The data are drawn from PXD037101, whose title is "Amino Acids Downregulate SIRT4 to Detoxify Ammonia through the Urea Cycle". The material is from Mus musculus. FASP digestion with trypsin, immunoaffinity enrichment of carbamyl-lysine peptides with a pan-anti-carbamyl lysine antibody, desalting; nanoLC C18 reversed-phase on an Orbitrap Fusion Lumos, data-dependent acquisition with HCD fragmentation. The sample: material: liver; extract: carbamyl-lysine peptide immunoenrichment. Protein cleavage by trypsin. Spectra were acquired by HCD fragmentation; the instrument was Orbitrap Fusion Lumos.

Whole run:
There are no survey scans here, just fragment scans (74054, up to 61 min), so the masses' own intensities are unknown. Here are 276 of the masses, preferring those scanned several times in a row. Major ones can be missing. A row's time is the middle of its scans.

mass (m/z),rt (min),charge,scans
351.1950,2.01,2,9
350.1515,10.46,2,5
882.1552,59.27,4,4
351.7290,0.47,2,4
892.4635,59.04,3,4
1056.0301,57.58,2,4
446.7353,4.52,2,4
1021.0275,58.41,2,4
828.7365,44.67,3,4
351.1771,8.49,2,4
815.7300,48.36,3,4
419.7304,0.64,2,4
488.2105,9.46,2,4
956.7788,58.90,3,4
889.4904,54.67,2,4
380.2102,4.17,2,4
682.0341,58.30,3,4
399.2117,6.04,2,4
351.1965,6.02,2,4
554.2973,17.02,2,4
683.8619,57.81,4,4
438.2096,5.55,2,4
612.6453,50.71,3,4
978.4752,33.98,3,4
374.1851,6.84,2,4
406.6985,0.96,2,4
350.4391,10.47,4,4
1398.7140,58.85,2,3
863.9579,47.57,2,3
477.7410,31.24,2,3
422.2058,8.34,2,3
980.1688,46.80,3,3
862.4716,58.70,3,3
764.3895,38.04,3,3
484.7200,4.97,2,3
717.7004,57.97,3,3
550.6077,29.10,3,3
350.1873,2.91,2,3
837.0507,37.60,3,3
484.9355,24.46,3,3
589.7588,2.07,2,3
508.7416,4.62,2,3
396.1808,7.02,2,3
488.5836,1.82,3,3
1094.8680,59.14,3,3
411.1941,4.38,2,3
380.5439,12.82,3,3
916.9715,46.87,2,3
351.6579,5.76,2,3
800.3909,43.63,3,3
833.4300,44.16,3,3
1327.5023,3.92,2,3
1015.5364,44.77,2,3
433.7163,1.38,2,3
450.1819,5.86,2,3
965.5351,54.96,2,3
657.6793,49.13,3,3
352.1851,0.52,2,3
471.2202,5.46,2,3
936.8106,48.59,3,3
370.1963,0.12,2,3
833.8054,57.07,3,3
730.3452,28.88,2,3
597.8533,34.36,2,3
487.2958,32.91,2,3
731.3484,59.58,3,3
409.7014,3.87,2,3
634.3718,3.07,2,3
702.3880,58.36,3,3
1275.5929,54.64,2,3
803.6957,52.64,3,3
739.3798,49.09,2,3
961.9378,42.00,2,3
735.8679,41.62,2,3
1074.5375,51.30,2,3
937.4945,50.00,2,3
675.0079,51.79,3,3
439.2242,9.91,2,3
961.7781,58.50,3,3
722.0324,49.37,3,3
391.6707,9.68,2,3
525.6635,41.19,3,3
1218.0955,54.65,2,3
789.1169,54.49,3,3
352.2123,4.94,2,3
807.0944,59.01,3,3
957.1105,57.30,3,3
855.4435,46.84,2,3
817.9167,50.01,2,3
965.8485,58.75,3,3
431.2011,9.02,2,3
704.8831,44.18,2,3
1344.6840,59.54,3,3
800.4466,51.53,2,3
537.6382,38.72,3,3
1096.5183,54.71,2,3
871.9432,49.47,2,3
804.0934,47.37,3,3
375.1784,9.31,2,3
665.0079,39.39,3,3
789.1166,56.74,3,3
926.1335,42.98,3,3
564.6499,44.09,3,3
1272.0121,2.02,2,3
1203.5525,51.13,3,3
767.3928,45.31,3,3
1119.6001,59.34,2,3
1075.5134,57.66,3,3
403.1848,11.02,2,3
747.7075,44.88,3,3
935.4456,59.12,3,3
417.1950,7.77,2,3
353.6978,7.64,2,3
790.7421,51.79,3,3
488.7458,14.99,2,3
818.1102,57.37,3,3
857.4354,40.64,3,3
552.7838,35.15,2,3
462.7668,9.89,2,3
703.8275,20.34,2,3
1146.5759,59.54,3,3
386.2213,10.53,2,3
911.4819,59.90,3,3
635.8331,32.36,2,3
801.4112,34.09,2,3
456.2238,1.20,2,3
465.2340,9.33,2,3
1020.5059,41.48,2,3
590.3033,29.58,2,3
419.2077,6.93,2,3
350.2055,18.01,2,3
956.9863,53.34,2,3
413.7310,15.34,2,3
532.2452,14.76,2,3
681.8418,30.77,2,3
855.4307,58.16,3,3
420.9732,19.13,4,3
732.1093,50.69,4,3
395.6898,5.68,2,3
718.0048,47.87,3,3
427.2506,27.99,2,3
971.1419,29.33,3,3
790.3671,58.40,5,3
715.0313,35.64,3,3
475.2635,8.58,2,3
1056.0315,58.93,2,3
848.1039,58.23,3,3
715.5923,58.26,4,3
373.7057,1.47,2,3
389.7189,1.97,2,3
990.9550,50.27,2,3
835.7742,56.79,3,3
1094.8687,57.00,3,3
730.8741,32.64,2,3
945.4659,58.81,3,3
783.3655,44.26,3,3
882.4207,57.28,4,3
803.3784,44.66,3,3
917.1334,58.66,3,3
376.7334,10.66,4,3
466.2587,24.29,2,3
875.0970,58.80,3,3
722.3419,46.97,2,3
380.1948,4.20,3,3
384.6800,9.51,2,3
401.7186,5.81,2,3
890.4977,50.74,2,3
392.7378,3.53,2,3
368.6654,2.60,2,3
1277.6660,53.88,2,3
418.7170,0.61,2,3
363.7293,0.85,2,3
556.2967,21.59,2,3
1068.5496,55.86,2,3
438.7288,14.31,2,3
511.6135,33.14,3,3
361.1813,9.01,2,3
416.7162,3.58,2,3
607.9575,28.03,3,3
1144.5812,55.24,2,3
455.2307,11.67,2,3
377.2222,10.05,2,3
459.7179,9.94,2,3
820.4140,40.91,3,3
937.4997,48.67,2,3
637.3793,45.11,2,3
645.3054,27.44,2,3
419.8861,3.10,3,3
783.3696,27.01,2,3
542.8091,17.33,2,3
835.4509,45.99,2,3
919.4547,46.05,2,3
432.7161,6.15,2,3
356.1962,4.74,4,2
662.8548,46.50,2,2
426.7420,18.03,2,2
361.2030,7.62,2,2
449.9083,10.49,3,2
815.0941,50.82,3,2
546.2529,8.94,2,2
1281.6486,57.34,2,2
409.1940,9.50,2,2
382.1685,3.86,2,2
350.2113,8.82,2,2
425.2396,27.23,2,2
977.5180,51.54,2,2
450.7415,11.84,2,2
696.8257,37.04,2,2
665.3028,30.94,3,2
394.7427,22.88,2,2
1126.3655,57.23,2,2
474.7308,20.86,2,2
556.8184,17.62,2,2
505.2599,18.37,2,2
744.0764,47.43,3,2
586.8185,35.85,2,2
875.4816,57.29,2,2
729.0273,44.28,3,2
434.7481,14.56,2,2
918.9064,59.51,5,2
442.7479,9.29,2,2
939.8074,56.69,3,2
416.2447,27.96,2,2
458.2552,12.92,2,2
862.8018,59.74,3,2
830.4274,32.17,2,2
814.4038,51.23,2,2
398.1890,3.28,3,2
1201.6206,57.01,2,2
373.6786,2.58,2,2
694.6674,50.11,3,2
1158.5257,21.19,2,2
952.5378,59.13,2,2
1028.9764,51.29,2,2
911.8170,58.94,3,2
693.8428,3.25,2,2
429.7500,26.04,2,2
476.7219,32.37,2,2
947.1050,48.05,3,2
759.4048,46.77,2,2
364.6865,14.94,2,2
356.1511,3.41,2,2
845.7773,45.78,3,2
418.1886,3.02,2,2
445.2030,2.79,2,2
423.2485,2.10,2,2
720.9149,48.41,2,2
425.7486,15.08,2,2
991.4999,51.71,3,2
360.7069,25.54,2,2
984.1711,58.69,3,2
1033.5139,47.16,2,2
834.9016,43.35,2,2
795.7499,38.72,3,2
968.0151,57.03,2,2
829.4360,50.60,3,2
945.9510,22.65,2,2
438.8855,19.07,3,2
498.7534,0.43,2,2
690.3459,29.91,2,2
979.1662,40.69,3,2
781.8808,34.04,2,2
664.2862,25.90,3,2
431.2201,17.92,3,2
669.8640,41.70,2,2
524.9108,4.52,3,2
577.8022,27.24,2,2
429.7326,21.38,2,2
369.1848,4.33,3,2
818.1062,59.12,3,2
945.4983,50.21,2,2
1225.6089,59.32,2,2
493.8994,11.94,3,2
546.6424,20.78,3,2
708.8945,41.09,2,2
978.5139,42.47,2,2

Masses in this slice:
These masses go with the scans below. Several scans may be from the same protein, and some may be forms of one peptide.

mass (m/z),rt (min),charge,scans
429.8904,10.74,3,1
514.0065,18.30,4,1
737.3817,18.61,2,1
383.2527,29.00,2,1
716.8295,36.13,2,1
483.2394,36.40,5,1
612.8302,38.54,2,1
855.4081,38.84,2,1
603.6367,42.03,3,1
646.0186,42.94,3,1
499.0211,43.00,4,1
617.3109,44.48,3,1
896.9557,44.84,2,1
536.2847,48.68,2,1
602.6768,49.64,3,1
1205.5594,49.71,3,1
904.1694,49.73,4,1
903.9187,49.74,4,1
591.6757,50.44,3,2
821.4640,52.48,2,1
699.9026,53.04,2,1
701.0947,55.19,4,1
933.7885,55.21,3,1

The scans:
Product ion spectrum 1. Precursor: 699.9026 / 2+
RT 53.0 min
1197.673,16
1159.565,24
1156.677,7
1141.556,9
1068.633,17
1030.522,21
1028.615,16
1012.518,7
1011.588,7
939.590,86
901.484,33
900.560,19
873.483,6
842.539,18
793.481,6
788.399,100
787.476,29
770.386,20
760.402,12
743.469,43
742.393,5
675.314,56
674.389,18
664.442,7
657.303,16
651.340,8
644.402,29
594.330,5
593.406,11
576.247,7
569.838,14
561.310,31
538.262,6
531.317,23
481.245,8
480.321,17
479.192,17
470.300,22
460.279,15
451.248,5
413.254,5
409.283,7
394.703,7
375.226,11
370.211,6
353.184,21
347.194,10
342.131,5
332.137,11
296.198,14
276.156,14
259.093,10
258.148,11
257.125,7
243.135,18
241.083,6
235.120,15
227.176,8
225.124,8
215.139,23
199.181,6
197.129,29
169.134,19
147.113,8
Peaks accounted for:
147.113,y1 +K
276.156,y2 +E
375.226,y3 +V
561.310,y4 +W
674.389,y5 +I
787.476,y6 +L
900.560,y7 +I
1028.615,y8 +Q
1156.677,y9 +Q
243.135,b2 +EL
258.148,y2-H2O
1011.588,y8-NH3
569.838,y9-H2O^2
225.124,b2-H2O
353.184,b3-H2O
481.245,b4-H2O
594.330,b5-H2O
215.139,a2
370.211,int. LQQ
413.254,int. LIW
Interpretation: ELQQILIWVEK 99%
Likely also present: HPDEPVLLEEPVVLALAEK, charge 3, m/z 700.05; its peaks: b2 235.120, y3 347.194, y4 460.279, b4 479.192, y5 531.317, b5 576.247, y6 644.402, b6 675.314, y7 743.469, b7 788.399, y8 842.539, b8 901.484, y9 939.590, b9 1030.522, y10 1068.633, b10 1159.565, y11 1197.673

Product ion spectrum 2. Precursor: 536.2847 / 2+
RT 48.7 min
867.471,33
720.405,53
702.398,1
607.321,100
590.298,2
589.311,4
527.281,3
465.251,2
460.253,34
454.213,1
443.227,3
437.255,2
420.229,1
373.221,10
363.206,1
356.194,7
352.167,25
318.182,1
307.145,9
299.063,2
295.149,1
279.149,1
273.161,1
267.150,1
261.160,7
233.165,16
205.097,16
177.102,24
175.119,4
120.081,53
Peaks accounted for:
175.119,y1 +R
373.221,y3 +PT
460.253,y4 +S
607.321,y5 +F
720.405,y6 +L
867.471,y7 +F
205.097,b2 +GF
352.167,b3 +F
465.251,b4 +L
356.194,y3-NH3
443.227,y4-NH3
589.311,y5-H2O
590.298,y5-NH3
702.398,y6-H2O
177.102,a2
437.255,a4
527.281,prec-H2O^2
233.165,int. FL-CO
261.160,int. FL
120.081,Imm-F
Interpretation: GFFLFSPTR 99%

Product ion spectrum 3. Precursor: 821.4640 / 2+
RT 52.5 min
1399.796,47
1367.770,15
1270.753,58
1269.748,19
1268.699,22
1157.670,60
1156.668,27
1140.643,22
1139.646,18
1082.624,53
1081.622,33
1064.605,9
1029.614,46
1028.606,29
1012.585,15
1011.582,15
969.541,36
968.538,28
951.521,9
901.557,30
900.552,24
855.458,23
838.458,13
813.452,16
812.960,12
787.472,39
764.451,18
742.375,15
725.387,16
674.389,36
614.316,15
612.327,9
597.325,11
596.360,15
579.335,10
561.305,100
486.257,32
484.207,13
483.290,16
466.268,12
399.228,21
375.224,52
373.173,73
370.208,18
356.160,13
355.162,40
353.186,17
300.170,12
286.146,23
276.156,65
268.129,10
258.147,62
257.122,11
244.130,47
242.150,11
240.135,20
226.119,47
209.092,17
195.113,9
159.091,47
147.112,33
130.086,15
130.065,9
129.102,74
Compared with scan 1, this peptide measures about 243.12 Da heavier. The peaks in common include that scan's y2, y3, y4, y5, y6, y7, y8 and y9. Shifted by that mass: scan 1's b2 to 486.257 (b4 here).
Peaks accounted for:
147.112,y1 +K
276.156,y2 +E
375.224,y3 +V
561.305,y4 +W
674.389,y5 +I
787.472,y6 +L
900.552,y7 +I
1028.606,y8 +Q
1156.668,y9 +Q
1269.748,y10 +L
244.130,b2 +DK
373.173,b3 +E
486.257,b4 +L
614.316,b5 +Q
742.375,b6 +Q
855.458,b7 +I
968.538,b8 +L
1081.622,b9 +I
129.102,y1-H2O
130.086,y1-NH3
258.147,y2-H2O
1011.582,y8-NH3
1139.646,y9-NH3
226.119,b2-H2O
355.162,b3-H2O
951.521,b8-NH3
1064.605,b9-NH3
812.960,prec-NH3^2
242.150,int. LQ
300.170,int. IW
370.208,int. LQQ
483.290,int. LQQI
159.091,Imm-W
1012.585,y8-NH3+i
1140.643,y9-NH3+i
Interpretation: DKELQQILIWVEK 99%

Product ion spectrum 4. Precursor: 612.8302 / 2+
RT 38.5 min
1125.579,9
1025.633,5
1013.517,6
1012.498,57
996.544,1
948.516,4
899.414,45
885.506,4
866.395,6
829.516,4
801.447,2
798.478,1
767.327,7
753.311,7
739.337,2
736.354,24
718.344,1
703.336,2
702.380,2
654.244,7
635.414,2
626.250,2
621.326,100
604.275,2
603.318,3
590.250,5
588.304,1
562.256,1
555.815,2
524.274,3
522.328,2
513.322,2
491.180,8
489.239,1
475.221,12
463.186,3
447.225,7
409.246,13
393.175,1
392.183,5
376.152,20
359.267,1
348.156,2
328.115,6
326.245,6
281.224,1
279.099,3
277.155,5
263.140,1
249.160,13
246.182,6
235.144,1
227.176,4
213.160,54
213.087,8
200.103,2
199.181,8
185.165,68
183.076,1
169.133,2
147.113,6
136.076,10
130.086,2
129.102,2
Peaks accounted for:
147.113,y1 +K
246.182,y2 +V
409.246,y3 +Y
524.274,y4 +D
621.326,y5 +P
736.354,y6 +D
899.414,y7 +Y
1012.498,y8 +L
1125.579,y9 +L
213.160,b2 +VL
326.245,b3 +L
129.102,y1-H2O
130.086,y1-NH3
603.318,y5-H2O
718.344,y6-H2O
185.165,a2
199.181,int. LL-CO
213.087,int. DP
227.176,int. LL
235.144,int. YV-CO
249.160,int. LY-CO
263.140,int. YV
277.155,int. LY
279.099,int. YD
328.115,int. DPD
376.152,int. YDP
392.183,int. LYD
475.221,int. PDYV
491.180,int. YDPD
136.076,Imm-Y
Interpretation: VLLYDPDYVK 99%

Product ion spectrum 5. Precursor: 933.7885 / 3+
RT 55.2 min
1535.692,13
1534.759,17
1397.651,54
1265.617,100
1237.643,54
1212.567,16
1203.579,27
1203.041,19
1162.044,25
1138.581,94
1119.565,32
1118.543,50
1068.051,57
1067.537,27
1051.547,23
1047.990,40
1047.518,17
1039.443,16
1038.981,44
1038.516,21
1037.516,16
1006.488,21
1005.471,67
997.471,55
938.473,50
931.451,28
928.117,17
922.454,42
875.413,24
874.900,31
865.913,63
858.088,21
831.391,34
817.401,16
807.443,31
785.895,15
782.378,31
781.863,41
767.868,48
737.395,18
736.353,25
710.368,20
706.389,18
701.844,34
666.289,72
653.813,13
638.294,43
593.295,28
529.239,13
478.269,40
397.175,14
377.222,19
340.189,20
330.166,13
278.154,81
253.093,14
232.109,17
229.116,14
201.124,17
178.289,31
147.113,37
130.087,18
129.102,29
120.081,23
Peaks accounted for:
147.113,y1 +K
278.154,y2 +M
377.222,y3 +V
478.269,y4 +T
593.295,y5 +D
706.389,y6 +L
807.443,y7 +T
938.473,y8 +M
1051.547,y9 +L
1138.581,y10 +S
1237.643,y11 +V
1534.759,y13 +HC[Carbamidomethyl]
767.868,y13^2
1067.537,y18^2
229.116,b2 +LD
666.289,b6
1005.471,b9 +PLE
1118.543,b10 +I
1265.617,b11 +F
701.844,b12^2 +H
781.863,b13^2 +C[Carbamidomethyl]
831.391,b14^2 +V
874.900,b15^2 +S
931.451,b16^2 +L
129.102,y1-H2O
130.087,y1-NH3
397.175,b4-NH3
865.913,b15-H2O^2
922.454,b16-H2O^2
1038.981,b18-NH3^2
1203.579,b21-NH3^2
201.124,a2
638.294,a6
928.117,prec-NH3^3
253.093,int. DH
330.166,int. TLD
340.189,int. PLE
737.395,int. PLEIFH
120.081,Imm-F
Interpretation: LDGQDHPLEIFHC[Carbamidomethyl]VSLMTLDTVMK 99%

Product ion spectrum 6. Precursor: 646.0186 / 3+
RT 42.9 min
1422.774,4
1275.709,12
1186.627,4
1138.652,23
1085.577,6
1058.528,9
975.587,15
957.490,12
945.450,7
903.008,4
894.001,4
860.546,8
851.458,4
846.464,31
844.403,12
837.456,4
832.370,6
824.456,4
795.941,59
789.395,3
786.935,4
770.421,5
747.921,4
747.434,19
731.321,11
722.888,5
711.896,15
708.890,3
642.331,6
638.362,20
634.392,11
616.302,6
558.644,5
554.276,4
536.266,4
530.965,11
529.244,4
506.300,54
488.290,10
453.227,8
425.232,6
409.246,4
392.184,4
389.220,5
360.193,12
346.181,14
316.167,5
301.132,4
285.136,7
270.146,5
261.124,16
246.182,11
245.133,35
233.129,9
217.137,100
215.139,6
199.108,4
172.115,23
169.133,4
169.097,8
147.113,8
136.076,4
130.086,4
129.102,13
Peaks accounted for:
147.113,y1 +K
246.182,y2 +V
409.246,y3 +Y
506.300,y4 +P
634.392,y5 +K
975.587,y8 +DIL
1138.652,y9 +Y
1275.709,y10 +H
638.362,y10^2
1422.774,y11 +F
711.896,y11^2
795.941,y13^2 +PA
530.965,y13^3
846.464,y14^2 +T
903.008,y15^2 +L
245.133,b2 +ML
346.181,b3 +T
129.102,y1-H2O
130.086,y1-NH3
488.290,y4-H2O
786.935,y13-H2O^2
837.456,y14-H2O^2
894.001,y15-H2O^2
217.137,a2
169.097,int. PA
199.108,int. TP
215.139,int. LT
233.129,int. PY-CO
261.124,int. PY
270.146,int. TPA
285.136,int. FH
301.132,int. HY
316.167,int. PAF
360.193,int. PYV
389.220,int. KPY
392.184,int. YDI
453.227,int. PAFH
529.244,int. HYDI
731.321,int. PAFHYD
136.076,Imm-Y
Interpretation: MLTPAFHYDILKPYVK 99%

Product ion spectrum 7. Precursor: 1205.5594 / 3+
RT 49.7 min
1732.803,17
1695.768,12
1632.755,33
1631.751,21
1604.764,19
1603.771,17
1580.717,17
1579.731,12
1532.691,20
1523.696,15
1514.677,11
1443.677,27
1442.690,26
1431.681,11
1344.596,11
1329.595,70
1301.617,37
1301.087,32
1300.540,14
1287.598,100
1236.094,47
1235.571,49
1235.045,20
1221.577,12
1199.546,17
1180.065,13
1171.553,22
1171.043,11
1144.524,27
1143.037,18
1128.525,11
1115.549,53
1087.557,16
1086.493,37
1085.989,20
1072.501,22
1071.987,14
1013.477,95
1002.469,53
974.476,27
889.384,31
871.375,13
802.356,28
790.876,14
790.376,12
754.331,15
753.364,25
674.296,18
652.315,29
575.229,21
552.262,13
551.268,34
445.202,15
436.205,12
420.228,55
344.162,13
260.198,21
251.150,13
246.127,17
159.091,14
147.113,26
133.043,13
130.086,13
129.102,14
Peaks accounted for:
147.113,y1 +K
260.198,y2 +I
420.228,y3 +C[Carbamidomethyl]
551.268,y4 +M
652.315,y5 +T
753.364,y6 +T
1013.477,y8 +PY
1144.524,y9 +M
1329.595,y11 +GQ
1442.690,y12 +L
1579.731,y13 +H
790.376,y13^2
575.229,b4
674.296,b5 +V
802.356,b6 +Q
889.384,b7 +S
445.202,b7^2
1002.469,b8 +I
1115.549,b9 +L
1287.598,b11 +GD
1344.596,b12 +G
1532.691,b14 +TS
1631.751,b15 +V
1732.803,b16 +T
1085.989,b19^2 +WDH
1171.043,b21^2 +LG
129.102,y1-H2O
130.086,y1-NH3
871.375,b7-H2O
1514.677,b14-H2O
133.043,a1
974.476,a8
1087.557,a9
1603.771,a15
251.150,int. HL
159.091,Imm-W
790.876,y13^2+i
1086.493,b19^2+i
1171.553,b21^2+i
1604.764,a15+i
1632.755,b15+i
Interpretation: C[Carbamidomethyl]REEVQSILGDGTSVTWDHLGQMPYTTMC[Carbamidomethyl]IK isolated at M+2 98%

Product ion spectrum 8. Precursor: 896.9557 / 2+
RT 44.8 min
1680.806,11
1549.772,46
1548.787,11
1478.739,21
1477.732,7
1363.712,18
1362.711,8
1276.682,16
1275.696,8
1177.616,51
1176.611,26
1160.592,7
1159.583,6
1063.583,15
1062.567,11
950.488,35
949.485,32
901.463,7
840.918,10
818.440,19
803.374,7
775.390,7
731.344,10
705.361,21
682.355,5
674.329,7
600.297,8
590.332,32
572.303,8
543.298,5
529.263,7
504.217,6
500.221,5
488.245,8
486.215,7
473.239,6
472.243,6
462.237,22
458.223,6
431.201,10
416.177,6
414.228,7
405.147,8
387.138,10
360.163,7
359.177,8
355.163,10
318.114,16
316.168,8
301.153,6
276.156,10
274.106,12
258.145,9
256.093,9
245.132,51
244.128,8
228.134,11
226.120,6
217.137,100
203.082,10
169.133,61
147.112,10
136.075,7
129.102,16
Peaks accounted for:
147.112,y1 +K
276.156,y2 +E
462.237,y3 +W
590.332,y4 +K
705.361,y5 +D
818.440,y6 +L
949.485,y7 +M
1062.567,y8 +I
1176.611,y9 +N
1275.696,y10 +V
1362.711,y11 +S
1477.732,y12 +D
1548.787,y13 +A
245.132,b2 +IM
316.168,b3 +A
431.201,b4 +D
731.344,b7 +SVN
129.102,y1-H2O
258.145,y2-H2O
1159.583,y9-NH3
500.221,b5-H2O
217.137,a2
228.134,int. NI
244.128,int. DK
256.093,int. ADS-H2O
274.106,int. ADS
301.153,int. SVN
318.114,int. MAD
359.177,int. NIM
360.163,int. MLD
405.147,int. MADS
416.177,int. DSVN
543.298,int. LDKW
950.488,y7+i
1160.592,y9-NH3+i
Interpretation: IMADSVNIMLDKWEK 99%

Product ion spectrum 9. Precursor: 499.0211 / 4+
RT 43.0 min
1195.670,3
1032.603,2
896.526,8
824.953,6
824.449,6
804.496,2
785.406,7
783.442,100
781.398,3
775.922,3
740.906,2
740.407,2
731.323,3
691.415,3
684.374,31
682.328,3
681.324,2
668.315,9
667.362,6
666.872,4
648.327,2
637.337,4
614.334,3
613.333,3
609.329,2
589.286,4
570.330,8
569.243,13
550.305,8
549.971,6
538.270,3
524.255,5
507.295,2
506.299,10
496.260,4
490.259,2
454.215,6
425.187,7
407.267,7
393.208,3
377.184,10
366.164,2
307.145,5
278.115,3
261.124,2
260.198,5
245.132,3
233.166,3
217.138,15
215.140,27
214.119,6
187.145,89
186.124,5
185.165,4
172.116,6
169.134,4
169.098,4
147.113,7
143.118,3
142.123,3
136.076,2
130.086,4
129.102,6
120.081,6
Against scan 6, the neutral mass is about 57.02 Da heavier. Shared peaks include scan 6's b2, y1 and y4. Shifted by that mass, divided by the ion's charge: scan 6's y5 to 691.415, y8 to 1032.603, y9 to 1195.670, y10^2 to 666.872, y11^2 to 740.407.
Peaks accounted for:
147.113,y1 +K
506.299,y4 +PYV
691.415,y5 +K[Carbamidomethyl]
804.496,y6 +L
1032.603,y8 +DI
1195.670,y9 +Y
666.872,y10^2 +H
740.407,y11^2 +F
775.922,y12^2 +A
824.449,y13^2 +P
549.971,y13^3
245.132,b2 +ML
129.102,y1-H2O
130.086,y1-NH3
496.260,b5-H2O
217.138,a2
120.081,Imm-F
136.076,Imm-Y
550.305,y13^3+i
740.906,y11^2+i
824.953,y13^2+i
Interpretation: MLTPAFHYDILK[Carbamidomethyl]PYVK 75%; or anything else 25%

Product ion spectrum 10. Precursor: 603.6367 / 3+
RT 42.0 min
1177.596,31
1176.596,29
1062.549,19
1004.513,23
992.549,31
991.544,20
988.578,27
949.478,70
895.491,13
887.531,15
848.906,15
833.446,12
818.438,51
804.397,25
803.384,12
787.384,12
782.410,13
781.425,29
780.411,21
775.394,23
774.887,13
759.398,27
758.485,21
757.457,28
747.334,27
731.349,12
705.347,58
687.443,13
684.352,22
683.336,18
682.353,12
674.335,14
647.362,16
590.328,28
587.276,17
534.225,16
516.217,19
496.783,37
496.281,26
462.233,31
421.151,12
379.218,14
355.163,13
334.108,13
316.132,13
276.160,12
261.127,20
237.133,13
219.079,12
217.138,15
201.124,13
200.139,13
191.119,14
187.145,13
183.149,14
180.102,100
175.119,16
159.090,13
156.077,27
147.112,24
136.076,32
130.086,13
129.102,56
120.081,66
Against scan 8, this peptide measures about 15.99 Da heavier. Recurring here: that scan's y1, y3, y4, y5, y6, y7, y8 and y9. Shifted by that mass: scan 8's b2 to 261.127, b7 to 747.334.
Peaks accounted for:
147.112,y1 +K
462.233,y3 +WE
590.328,y4 +K
705.347,y5 +D
818.438,y6 +L
949.478,y7 +M
1062.549,y8 +I
1176.596,y9 +N
774.887,y13^2
261.127,b2 +IM[Oxidation]
534.225,b5 +ADS
747.334,b7 +VN
674.335,b12^2
129.102,y1-H2O
130.086,y1-NH3
516.217,b5-H2O
683.336,b7-CH4SO
334.108,int. M[Oxidation]AD
159.090,Imm-W
775.394,y13^2+i
1177.596,y9+i
Interpretation: IM[Oxidation]ADSVNIMLDKWEK 99%

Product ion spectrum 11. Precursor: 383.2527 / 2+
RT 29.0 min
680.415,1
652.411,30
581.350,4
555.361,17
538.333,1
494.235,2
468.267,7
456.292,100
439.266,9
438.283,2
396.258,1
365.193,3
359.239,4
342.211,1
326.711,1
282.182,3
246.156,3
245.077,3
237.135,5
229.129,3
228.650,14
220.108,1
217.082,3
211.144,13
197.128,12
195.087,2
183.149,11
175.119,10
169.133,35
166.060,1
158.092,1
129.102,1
Peaks accounted for:
175.119,y1 +R
246.156,y2 +A
359.239,y3 +I
456.292,y4 +P
228.650,y4^2
555.361,y5 +V
652.411,y6 +P
326.711,y6^2
211.144,b2 +IP
158.092,y1-NH3
229.129,y2-NH3
342.211,y3-NH3
438.283,y4-H2O
439.266,y4-NH3
538.333,y5-NH3
183.149,a2
169.133,int. PV-CO
197.128,int. PV
282.182,int. PIA
Interpretation: IPVPIAR 99%

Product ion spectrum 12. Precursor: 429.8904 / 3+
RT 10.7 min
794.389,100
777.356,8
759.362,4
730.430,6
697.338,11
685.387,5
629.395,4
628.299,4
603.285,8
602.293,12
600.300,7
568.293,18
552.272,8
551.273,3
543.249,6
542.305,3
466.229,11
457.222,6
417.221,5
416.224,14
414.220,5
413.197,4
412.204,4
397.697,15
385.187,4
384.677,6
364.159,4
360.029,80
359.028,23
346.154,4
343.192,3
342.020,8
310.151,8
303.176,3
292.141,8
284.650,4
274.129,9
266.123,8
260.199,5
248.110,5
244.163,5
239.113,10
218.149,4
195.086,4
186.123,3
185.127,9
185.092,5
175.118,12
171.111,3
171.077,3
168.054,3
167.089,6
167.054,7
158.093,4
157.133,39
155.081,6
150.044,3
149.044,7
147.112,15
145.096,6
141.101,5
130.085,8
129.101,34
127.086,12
Peaks accounted for:
175.118,y1 +R
303.176,y2 +Q
568.293,y4 +HQ
284.650,y4^2
697.338,y5 +E
794.389,y6 +P
397.697,y6^2
466.229,y7^2 +H
552.272,y9^2 +AT
185.127,b2 +AL
158.093,y1-NH3
551.273,y4-NH3
777.356,y6-NH3
457.222,y7-H2O^2
600.300,y10-NH3^2
157.133,a2
292.141,int. ATH-H2O
310.151,int. ATH
364.159,int. HPE
Interpretation: ALATHPEHQQR 99%

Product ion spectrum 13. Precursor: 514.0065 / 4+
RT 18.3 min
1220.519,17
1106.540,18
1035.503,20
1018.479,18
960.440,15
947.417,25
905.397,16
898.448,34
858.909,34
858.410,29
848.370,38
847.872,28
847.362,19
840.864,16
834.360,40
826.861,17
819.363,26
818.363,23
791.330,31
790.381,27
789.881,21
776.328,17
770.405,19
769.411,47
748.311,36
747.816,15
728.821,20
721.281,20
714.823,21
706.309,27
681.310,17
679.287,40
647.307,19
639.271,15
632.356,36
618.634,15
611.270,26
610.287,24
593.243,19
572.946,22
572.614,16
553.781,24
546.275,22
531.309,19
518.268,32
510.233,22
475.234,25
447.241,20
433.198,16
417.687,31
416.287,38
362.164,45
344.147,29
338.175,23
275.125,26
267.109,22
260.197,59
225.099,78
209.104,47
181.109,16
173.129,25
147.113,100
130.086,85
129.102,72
Peaks accounted for:
147.113,y1 +K
260.197,y2 +I
416.287,y4 +GV
531.309,y5 +D
632.356,y6 +T
769.411,y7 +H
898.448,y8 +E
1035.503,y9 +H
518.268,y9^2
1106.540,y10 +A
553.781,y10^2
789.881,y14^2
858.410,y15^2 +H
572.614,y15^3
647.307,y17^3 +SH
338.175,b3 +LSH
475.234,b4 +H
546.275,b5 +A
706.309,b6 +C[Carbamidomethyl]
834.360,b7 +Q
417.687,b7^2
1018.479,b9 +IA
819.363,b14^2
847.872,b15^2 +G
129.102,y1-H2O
130.086,y1-NH3
173.129,a2
447.241,a4
181.109,int. HA-CO
209.104,int. HA
225.099,int. SH
267.109,int. HE
275.125,int. HH
572.946,y15^3+i
790.381,y14^2+i
848.370,b15^2+i
858.909,y15^2+i
Interpretation: LSHHAC[Carbamidomethyl]QIAHEHTDGVIK 99%

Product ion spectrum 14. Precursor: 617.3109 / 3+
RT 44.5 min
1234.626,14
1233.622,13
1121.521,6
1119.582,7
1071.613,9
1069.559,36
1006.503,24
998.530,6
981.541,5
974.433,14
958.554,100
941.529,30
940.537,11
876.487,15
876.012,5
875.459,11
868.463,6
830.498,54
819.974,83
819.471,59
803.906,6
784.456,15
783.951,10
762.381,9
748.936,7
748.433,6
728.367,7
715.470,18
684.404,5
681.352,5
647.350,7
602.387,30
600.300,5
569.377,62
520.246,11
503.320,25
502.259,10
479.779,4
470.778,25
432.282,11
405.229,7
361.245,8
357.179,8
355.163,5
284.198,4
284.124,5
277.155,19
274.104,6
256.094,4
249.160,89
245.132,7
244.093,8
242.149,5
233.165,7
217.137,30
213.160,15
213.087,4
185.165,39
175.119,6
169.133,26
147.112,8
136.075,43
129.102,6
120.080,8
Peaks accounted for:
147.112,y1 +K
647.350,y4 +K[Carbamidomethyl]WE
762.381,y5 +D
875.459,y6 +L
1006.503,y7 +M
1119.582,y8 +I
1233.622,y9 +N
245.132,b2 +IM
129.102,y1-H2O
217.137,a2
1234.626,y9+i
Interpretation: IMADSVNIMLDK[Carbamidomethyl]WEK 40%; or anything else 60%

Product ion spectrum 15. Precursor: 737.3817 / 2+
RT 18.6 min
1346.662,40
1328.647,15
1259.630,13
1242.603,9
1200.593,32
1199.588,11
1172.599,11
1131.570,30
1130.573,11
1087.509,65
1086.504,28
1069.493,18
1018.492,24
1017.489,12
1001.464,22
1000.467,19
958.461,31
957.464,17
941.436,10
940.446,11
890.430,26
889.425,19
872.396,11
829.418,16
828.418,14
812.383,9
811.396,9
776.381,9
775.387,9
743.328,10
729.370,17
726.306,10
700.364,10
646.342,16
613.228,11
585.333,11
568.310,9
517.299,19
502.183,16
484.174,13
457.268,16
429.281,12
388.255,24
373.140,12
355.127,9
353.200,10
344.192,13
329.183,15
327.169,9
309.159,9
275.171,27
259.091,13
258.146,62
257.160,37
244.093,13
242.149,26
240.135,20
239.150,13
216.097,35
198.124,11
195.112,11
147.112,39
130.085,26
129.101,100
Peaks accounted for:
147.112,y1 +K
275.171,y2 +Q
388.255,y3 +L
517.299,y4 +E
646.342,y5 +E
775.387,y6 +E
889.425,y7 +N
1017.489,y8 +Q
1130.573,y9 +L
344.192,b3 +KSQ
585.333,b5 +LQ
828.418,b7 +NE
957.464,b8 +E
1086.504,b9 +E
1199.588,b10 +L
129.101,y1-H2O
130.085,y1-NH3
257.160,y2-H2O
258.146,y2-NH3
872.396,y7-NH3
1000.467,y8-NH3
1328.647,y11-NH3
198.124,b2-H2O
327.169,b3-NH3
568.310,b5-NH3
811.396,b7-NH3
940.446,b8-NH3
1069.493,b9-NH3
329.183,int. SQL
1001.464,y8-NH3+i
Interpretation: KSQLQNEEELQK 99%

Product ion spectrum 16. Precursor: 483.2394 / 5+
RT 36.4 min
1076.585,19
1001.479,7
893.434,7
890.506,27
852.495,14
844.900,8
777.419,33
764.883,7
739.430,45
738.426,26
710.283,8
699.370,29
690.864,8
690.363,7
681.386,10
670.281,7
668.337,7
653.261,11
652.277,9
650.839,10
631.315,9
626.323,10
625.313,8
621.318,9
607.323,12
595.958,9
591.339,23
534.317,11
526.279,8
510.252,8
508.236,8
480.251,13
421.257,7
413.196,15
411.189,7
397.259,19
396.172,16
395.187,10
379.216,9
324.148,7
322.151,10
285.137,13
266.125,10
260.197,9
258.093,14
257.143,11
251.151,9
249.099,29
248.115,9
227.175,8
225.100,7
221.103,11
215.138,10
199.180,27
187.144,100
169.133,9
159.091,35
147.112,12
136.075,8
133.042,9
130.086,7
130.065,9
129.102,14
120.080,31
Peaks accounted for:
147.112,y1 +K
260.197,y2 +L
397.259,y3 +H
534.317,y4 +H
591.339,y5 +G
777.419,y6 +W
890.506,y7 +L
1076.585,y8 +W
607.323,y9^2 +H
650.839,y10^2 +S
699.370,y11^2 +P
764.883,y12^2 +M
510.252,y12^3
844.900,y13^2 +C[Carbamidomethyl]
893.434,y14^2 +P
595.958,y14^3
215.138,b2 +TL
480.251,b4 +QH
508.236,b8^2
129.102,y1-H2O
130.086,y1-NH3
690.363,y11-H2O^2
690.864,y11-NH3^2
187.144,a2
225.100,int. SH
251.151,int. HL
258.093,int. PC[Carbamidomethyl]
266.125,int. QH
285.137,int. HF
322.151,int. PSH
324.148,int. HW
413.196,int. QHF
526.279,int. LQHF
621.318,int. PSHWL
120.080,Imm-F
133.042,Imm-C(cam)
159.091,Imm-W
Interpretation: TLQHFPC[Carbamidomethyl]MPSHWLWGHHLK 99%

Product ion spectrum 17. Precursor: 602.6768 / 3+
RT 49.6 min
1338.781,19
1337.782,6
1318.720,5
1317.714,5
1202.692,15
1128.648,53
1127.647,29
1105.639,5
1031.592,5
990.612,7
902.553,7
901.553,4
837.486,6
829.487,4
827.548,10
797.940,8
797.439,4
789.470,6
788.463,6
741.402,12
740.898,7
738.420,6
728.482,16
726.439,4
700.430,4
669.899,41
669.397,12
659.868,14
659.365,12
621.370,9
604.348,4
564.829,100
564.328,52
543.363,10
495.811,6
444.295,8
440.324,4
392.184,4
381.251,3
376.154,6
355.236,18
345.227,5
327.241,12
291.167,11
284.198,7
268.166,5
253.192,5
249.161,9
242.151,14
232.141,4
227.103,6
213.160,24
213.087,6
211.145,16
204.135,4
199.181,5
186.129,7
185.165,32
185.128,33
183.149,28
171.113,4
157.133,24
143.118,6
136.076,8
Compared with scan 4, the neutral mass is about 581.36 Da heavier. Recurring here: that scan's b2. Shifted by that mass: that scan's y1 to 728.482 (y6 here), y2 to 827.548 (y7 here), y3 to 990.612 (y8 here), y4 to 1105.639 (y9 here), y5 to 1202.692 (y10 here).
Peaks accounted for:
232.141,y2 +GR
345.227,y3 +L
444.295,y4 +V
543.363,y5 +V
728.482,y6 +K[Carbamidomethyl]
827.548,y7 +V
990.612,y8 +Y
495.811,y8^2
1105.639,y9 +D
1202.692,y10 +P
1317.714,y11 +D
659.365,y11^2
740.898,y12^2 +Y
797.439,y13^2 +L
213.160,b2 +VL
185.165,a2
376.154,int. YDP
392.184,int. LYD
136.076,Imm-Y
659.868,y11^2+i
741.402,y12^2+i
797.940,y13^2+i
1318.720,y11+i
Interpretation: VLLYDPDYVK[Carbamidomethyl]VVLGR 90%

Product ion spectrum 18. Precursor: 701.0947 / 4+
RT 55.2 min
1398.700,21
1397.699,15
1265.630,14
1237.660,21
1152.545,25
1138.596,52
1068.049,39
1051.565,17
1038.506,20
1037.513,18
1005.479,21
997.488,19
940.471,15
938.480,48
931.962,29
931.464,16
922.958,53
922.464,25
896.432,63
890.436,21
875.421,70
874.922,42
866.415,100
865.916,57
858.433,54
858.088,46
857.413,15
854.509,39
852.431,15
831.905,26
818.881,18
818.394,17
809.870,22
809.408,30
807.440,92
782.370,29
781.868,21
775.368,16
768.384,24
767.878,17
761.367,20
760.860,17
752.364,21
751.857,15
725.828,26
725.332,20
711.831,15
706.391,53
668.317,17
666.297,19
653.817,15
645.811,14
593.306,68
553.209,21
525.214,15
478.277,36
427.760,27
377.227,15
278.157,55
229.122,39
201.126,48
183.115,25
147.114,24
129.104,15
Peaks accounted for:
147.114,y1 +K
278.157,y2 +M
377.227,y3 +V
478.277,y4 +T
593.306,y5 +D
706.391,y6 +L
807.440,y7 +T
938.480,y8 +M
1051.565,y9 +L
1138.596,y10 +S
1237.660,y11 +V
1397.699,y12 +C[Carbamidomethyl]
767.878,y13^2 +H
229.122,b2 +LD
666.297,b6
1005.479,b9 +PLE
1265.630,b11 +IF
781.868,b13^2 +HC[Carbamidomethyl]
874.922,b15^2 +VS
931.464,b16^2 +L
129.104,y1-H2O
858.433,b8-H2O
865.916,b15-H2O^2
866.415,b15-NH3^2
922.464,b16-H2O^2
922.958,b16-NH3^2
1038.506,b18-H2O^2
1152.545,b20-H2O^2
201.126,a2
768.384,y13^2+i
782.370,b13^2+i
875.421,b15^2+i
931.962,b16^2+i
1398.700,y12+i
Interpretation: LDGQDHPLEIFHC[Carbamidomethyl]VSLMTLDTVMK isolated at M+2 99%

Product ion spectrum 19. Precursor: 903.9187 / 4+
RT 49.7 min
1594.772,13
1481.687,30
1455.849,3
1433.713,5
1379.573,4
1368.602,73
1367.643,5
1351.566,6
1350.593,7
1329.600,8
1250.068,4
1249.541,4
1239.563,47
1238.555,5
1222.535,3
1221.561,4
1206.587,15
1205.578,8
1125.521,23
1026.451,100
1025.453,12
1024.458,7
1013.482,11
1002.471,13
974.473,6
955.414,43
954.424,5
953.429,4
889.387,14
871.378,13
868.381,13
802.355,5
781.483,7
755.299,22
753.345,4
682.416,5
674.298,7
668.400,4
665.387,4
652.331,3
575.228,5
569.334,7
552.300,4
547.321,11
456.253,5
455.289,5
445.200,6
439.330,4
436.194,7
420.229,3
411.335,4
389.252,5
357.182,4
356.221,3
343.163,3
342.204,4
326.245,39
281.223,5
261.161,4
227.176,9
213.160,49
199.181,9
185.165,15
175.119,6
Peaks accounted for:
420.229,y3 +C[Carbamidomethyl]IK
1013.482,y8
1329.600,y11 +GQM
575.228,b4
674.298,b5 +V
802.355,b6 +Q
889.387,b7 +S
445.200,b7^2
1002.471,b8 +I
871.378,b7-H2O
436.194,b7-H2O^2
974.473,a8
Interpretation: C[Carbamidomethyl]REEVQSILGDGTSVTWDHLGQMPYTTMC[Carbamidomethyl]IK 90%

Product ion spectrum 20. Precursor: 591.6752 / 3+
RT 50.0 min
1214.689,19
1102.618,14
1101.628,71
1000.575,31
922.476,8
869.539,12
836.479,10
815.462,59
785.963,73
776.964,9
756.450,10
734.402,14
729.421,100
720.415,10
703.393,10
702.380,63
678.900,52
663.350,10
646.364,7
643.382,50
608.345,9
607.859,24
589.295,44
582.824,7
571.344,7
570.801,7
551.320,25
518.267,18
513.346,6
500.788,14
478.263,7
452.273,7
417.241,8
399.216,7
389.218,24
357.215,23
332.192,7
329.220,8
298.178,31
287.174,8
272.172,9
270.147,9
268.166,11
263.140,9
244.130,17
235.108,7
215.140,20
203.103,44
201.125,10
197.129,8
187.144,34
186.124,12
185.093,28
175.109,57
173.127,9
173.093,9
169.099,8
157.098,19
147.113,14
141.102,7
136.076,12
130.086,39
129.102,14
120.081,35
Peaks accounted for:
147.113,y1 +K
332.192,y4 +GGA
389.218,y5 +G
589.295,y7 +AE
702.380,y8 +L
815.462,y9 +I
1000.575,y10 +K[Carbamidomethyl]
500.788,y10^2
1101.628,y11 +T
551.320,y11^2
1214.689,y12 +I
607.859,y12^2
643.382,y13^2 +A
678.900,y14^2 +A
729.421,y15^2 +T
785.963,y16^2 +L
836.479,y17^2 +T
203.103,b2 +TT
417.241,b4 +LT
129.102,y1-H2O
130.086,y1-NH3
201.125,y2-NH3
720.415,y15-H2O^2
776.964,y16-H2O^2
185.093,b2-H2O
298.178,b3-H2O
399.216,b4-H2O
175.109,a2
173.093,int. TA
187.144,int. TL-CO
197.129,int. TL-H2O
215.140,int. TL
244.130,int. TAA
287.174,int. TK[Carbamidomethyl]
357.215,int. LTAA
Interpretation: TTLTAAITK[Carbamidomethyl]ILAEGGGAK 90%

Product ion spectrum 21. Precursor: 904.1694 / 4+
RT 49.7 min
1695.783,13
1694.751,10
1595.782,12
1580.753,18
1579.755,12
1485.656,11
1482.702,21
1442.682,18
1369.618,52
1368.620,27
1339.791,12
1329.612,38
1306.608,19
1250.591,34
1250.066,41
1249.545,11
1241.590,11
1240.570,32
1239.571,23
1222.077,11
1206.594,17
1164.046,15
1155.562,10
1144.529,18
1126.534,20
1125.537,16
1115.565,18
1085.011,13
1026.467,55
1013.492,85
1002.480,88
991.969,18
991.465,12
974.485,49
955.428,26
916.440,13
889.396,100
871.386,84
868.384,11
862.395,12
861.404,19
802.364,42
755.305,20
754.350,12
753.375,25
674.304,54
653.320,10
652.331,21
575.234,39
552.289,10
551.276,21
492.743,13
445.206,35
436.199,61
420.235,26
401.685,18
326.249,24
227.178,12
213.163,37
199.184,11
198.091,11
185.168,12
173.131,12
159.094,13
Peaks accounted for:
420.235,y3 +C[Carbamidomethyl]IK
551.276,y4 +M
652.331,y5 +T
753.375,y6 +T
916.440,y7 +Y
1013.492,y8 +P
1144.529,y9 +M
1329.612,y11 +GQ
1442.682,y12 +L
1579.755,y13 +H
991.465,y16^2 +TWD
575.234,b4
674.304,b5 +V
802.364,b6 +Q
401.685,b6^2
889.396,b7 +S
445.206,b7^2
1002.480,b8 +I
1115.565,b9 +L
1126.534,y19-NH3^2
1240.570,y22-H2O^2
871.386,b7-H2O
436.199,b7-H2O^2
492.743,b8-H2O^2
1155.562,b10-NH3
861.404,a7
974.485,a8
199.184,int. IL-CO
227.178,int. IL
159.094,Imm-W
991.969,y16^2+i
1580.753,y13+i
Interpretation: C[Carbamidomethyl]REEVQSILGDGTSVTWDHLGQMPYTTMC[Carbamidomethyl]IK isolated at M+1 55%; or C[Carbamidomethyl]REEVQSILGDGTSVTWDHLGQ[Deamidated]MPYTTMC[Carbamidomethyl]IK 45%
Either deamidation, or the instrument picked a heavier isotope.

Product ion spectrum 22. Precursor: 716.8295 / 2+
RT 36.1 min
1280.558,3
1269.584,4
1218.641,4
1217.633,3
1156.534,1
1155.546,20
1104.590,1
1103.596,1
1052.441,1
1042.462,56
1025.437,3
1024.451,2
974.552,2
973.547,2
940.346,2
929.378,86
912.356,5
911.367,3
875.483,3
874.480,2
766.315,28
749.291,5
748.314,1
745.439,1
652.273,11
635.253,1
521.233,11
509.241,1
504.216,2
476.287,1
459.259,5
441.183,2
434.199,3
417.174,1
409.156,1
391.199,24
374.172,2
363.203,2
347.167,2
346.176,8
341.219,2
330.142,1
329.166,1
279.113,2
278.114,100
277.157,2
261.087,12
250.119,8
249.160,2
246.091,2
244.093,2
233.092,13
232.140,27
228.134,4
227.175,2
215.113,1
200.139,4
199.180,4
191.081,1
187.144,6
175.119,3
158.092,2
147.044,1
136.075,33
Peaks accounted for:
175.119,y1 +R
232.140,y2 +G
347.167,y3 +D
434.199,y4 +S
521.233,y5 +S
652.273,y6 +M
766.315,y7 +N
929.378,y8 +Y
1042.462,y9 +I
1155.546,y10 +I
1269.584,y11 +N
278.114,b2 +YN
391.199,b3 +I
158.092,y1-NH3
215.113,y2-NH3
330.142,y3-NH3
417.174,y4-NH3
749.291,y7-NH3
911.367,y8-H2O
912.356,y8-NH3
1024.451,y9-H2O
1025.437,y9-NH3
261.087,b2-NH3
374.172,b3-NH3
250.119,a2
363.203,a3
199.180,int. II-CO
200.139,int. NI-CO
227.175,int. II
228.134,int. NI
246.091,int. NM
249.160,int. IY-CO
277.157,int. IY
341.219,int. NII
409.156,int. YNM
136.075,Imm-Y
Interpretation: YNIIYNMSSDGR 99%

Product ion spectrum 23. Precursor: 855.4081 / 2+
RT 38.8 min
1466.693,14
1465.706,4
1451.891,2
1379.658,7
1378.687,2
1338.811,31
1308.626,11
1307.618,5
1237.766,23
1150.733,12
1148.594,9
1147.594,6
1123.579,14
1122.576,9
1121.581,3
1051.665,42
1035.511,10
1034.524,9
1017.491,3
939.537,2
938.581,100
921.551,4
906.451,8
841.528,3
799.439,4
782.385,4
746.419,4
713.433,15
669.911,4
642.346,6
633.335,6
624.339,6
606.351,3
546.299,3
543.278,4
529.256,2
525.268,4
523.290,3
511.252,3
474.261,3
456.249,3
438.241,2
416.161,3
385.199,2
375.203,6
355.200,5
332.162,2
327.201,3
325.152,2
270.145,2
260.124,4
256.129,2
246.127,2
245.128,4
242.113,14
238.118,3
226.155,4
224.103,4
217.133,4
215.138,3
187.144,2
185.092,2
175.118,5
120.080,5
Peaks accounted for:
175.118,y1 +R
546.299,y5
633.335,y6 +S
746.419,y7 +L
906.451,y8 +C[Carbamidomethyl]
1034.524,y9 +Q
1147.594,y10 +L
1307.618,y11 +C[Carbamidomethyl]
1465.706,y13 +SA
245.128,b2 +FP
332.162,b3 +S
1017.491,y9-NH3
217.133,a2
120.080,Imm-F
Interpretation: FPSAC[Carbamidomethyl]LQC[Carbamidomethyl]LSGSNIR 90%

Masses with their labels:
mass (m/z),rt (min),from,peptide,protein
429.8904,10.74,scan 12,ALATHPEHQQR,Cyp4a14
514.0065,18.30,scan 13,LSHHAC[Carbamidomethyl]QIAHEHTDGVIK,Cyp4a14
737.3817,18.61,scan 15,KSQLQNEEELQK,Cyp4a14
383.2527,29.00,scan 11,IPVPIAR,Cyp4a14
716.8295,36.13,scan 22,YNIIYNMSSDGR,Cyp4a14
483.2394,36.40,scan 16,TLQHFPC[Carbamidomethyl]MPSHWLWGHHLK,Cyp4a14
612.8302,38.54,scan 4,VLLYDPDYVK,Cyp4a14
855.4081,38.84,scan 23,FPSAC[Carbamidomethyl]LQC[Carbamidomethyl]LSGSNIR,Cyp4a14
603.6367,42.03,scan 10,IM[Oxidation]ADSVNIMLDKWEK,Cyp4a14
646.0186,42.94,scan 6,MLTPAFHYDILKPYVK,Cyp4a14 (or a close relative)
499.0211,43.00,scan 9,MLTPAFHYDILK[Carbamidomethyl]PYVK (uncertain),"Cyp4a14 (or a close relative), if the peptide is right"
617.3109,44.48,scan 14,IMADSVNIMLDK[Carbamidomethyl]WEK (only a guess),"Cyp4a14, if the peptide is right"
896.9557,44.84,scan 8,IMADSVNIMLDKWEK,Cyp4a14
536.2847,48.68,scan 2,GFFLFSPTR,Cyp4a14
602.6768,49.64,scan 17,VLLYDPDYVK[Carbamidomethyl]VVLGR,Cyp4a14
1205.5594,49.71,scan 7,C[Carbamidomethyl]REEVQSILGDGTSVTWDHLGQMPYTTMC[Carbamidomethyl]IK isolated at M+2,Cyp4a14
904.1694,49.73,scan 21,C[Carbamidomethyl]REEVQSILGDGTSVTWDHLGQMPYTTMC[Carbamidomethyl]IK isolated at M+1 (uncertain),Cyp4a14
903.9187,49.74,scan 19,C[Carbamidomethyl]REEVQSILGDGTSVTWDHLGQMPYTTMC[Carbamidomethyl]IK,Cyp4a14
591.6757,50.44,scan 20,TTLTAAITK[Carbamidomethyl]ILAEGGGAK,Tufm
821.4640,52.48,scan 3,DKELQQILIWVEK,Cyp4a14
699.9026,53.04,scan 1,ELQQILIWVEK,Cyp4a14
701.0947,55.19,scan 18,LDGQDHPLEIFHC[Carbamidomethyl]VSLMTLDTVMK isolated at M+2,Cyp4a14
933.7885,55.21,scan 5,LDGQDHPLEIFHC[Carbamidomethyl]VSLMTLDTVMK,Cyp4a14

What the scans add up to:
- Scans 1, 2, 3, 4, 5, 6, 7, 8, 10, 11, 12, 13, 15, 16, 17, 18, 19, 21, 22 and 23: 16 peptides of Cytochrome P450 4A14 (Cyp4a14, O35728). These scans cover residues 2-10, 47-108, 142-196, 236-265, 268-279, 333-374 and 484-490 of its 507 residues. 1 of the peptides could also come from a close relative. Scans 9 and 14 may belong here too.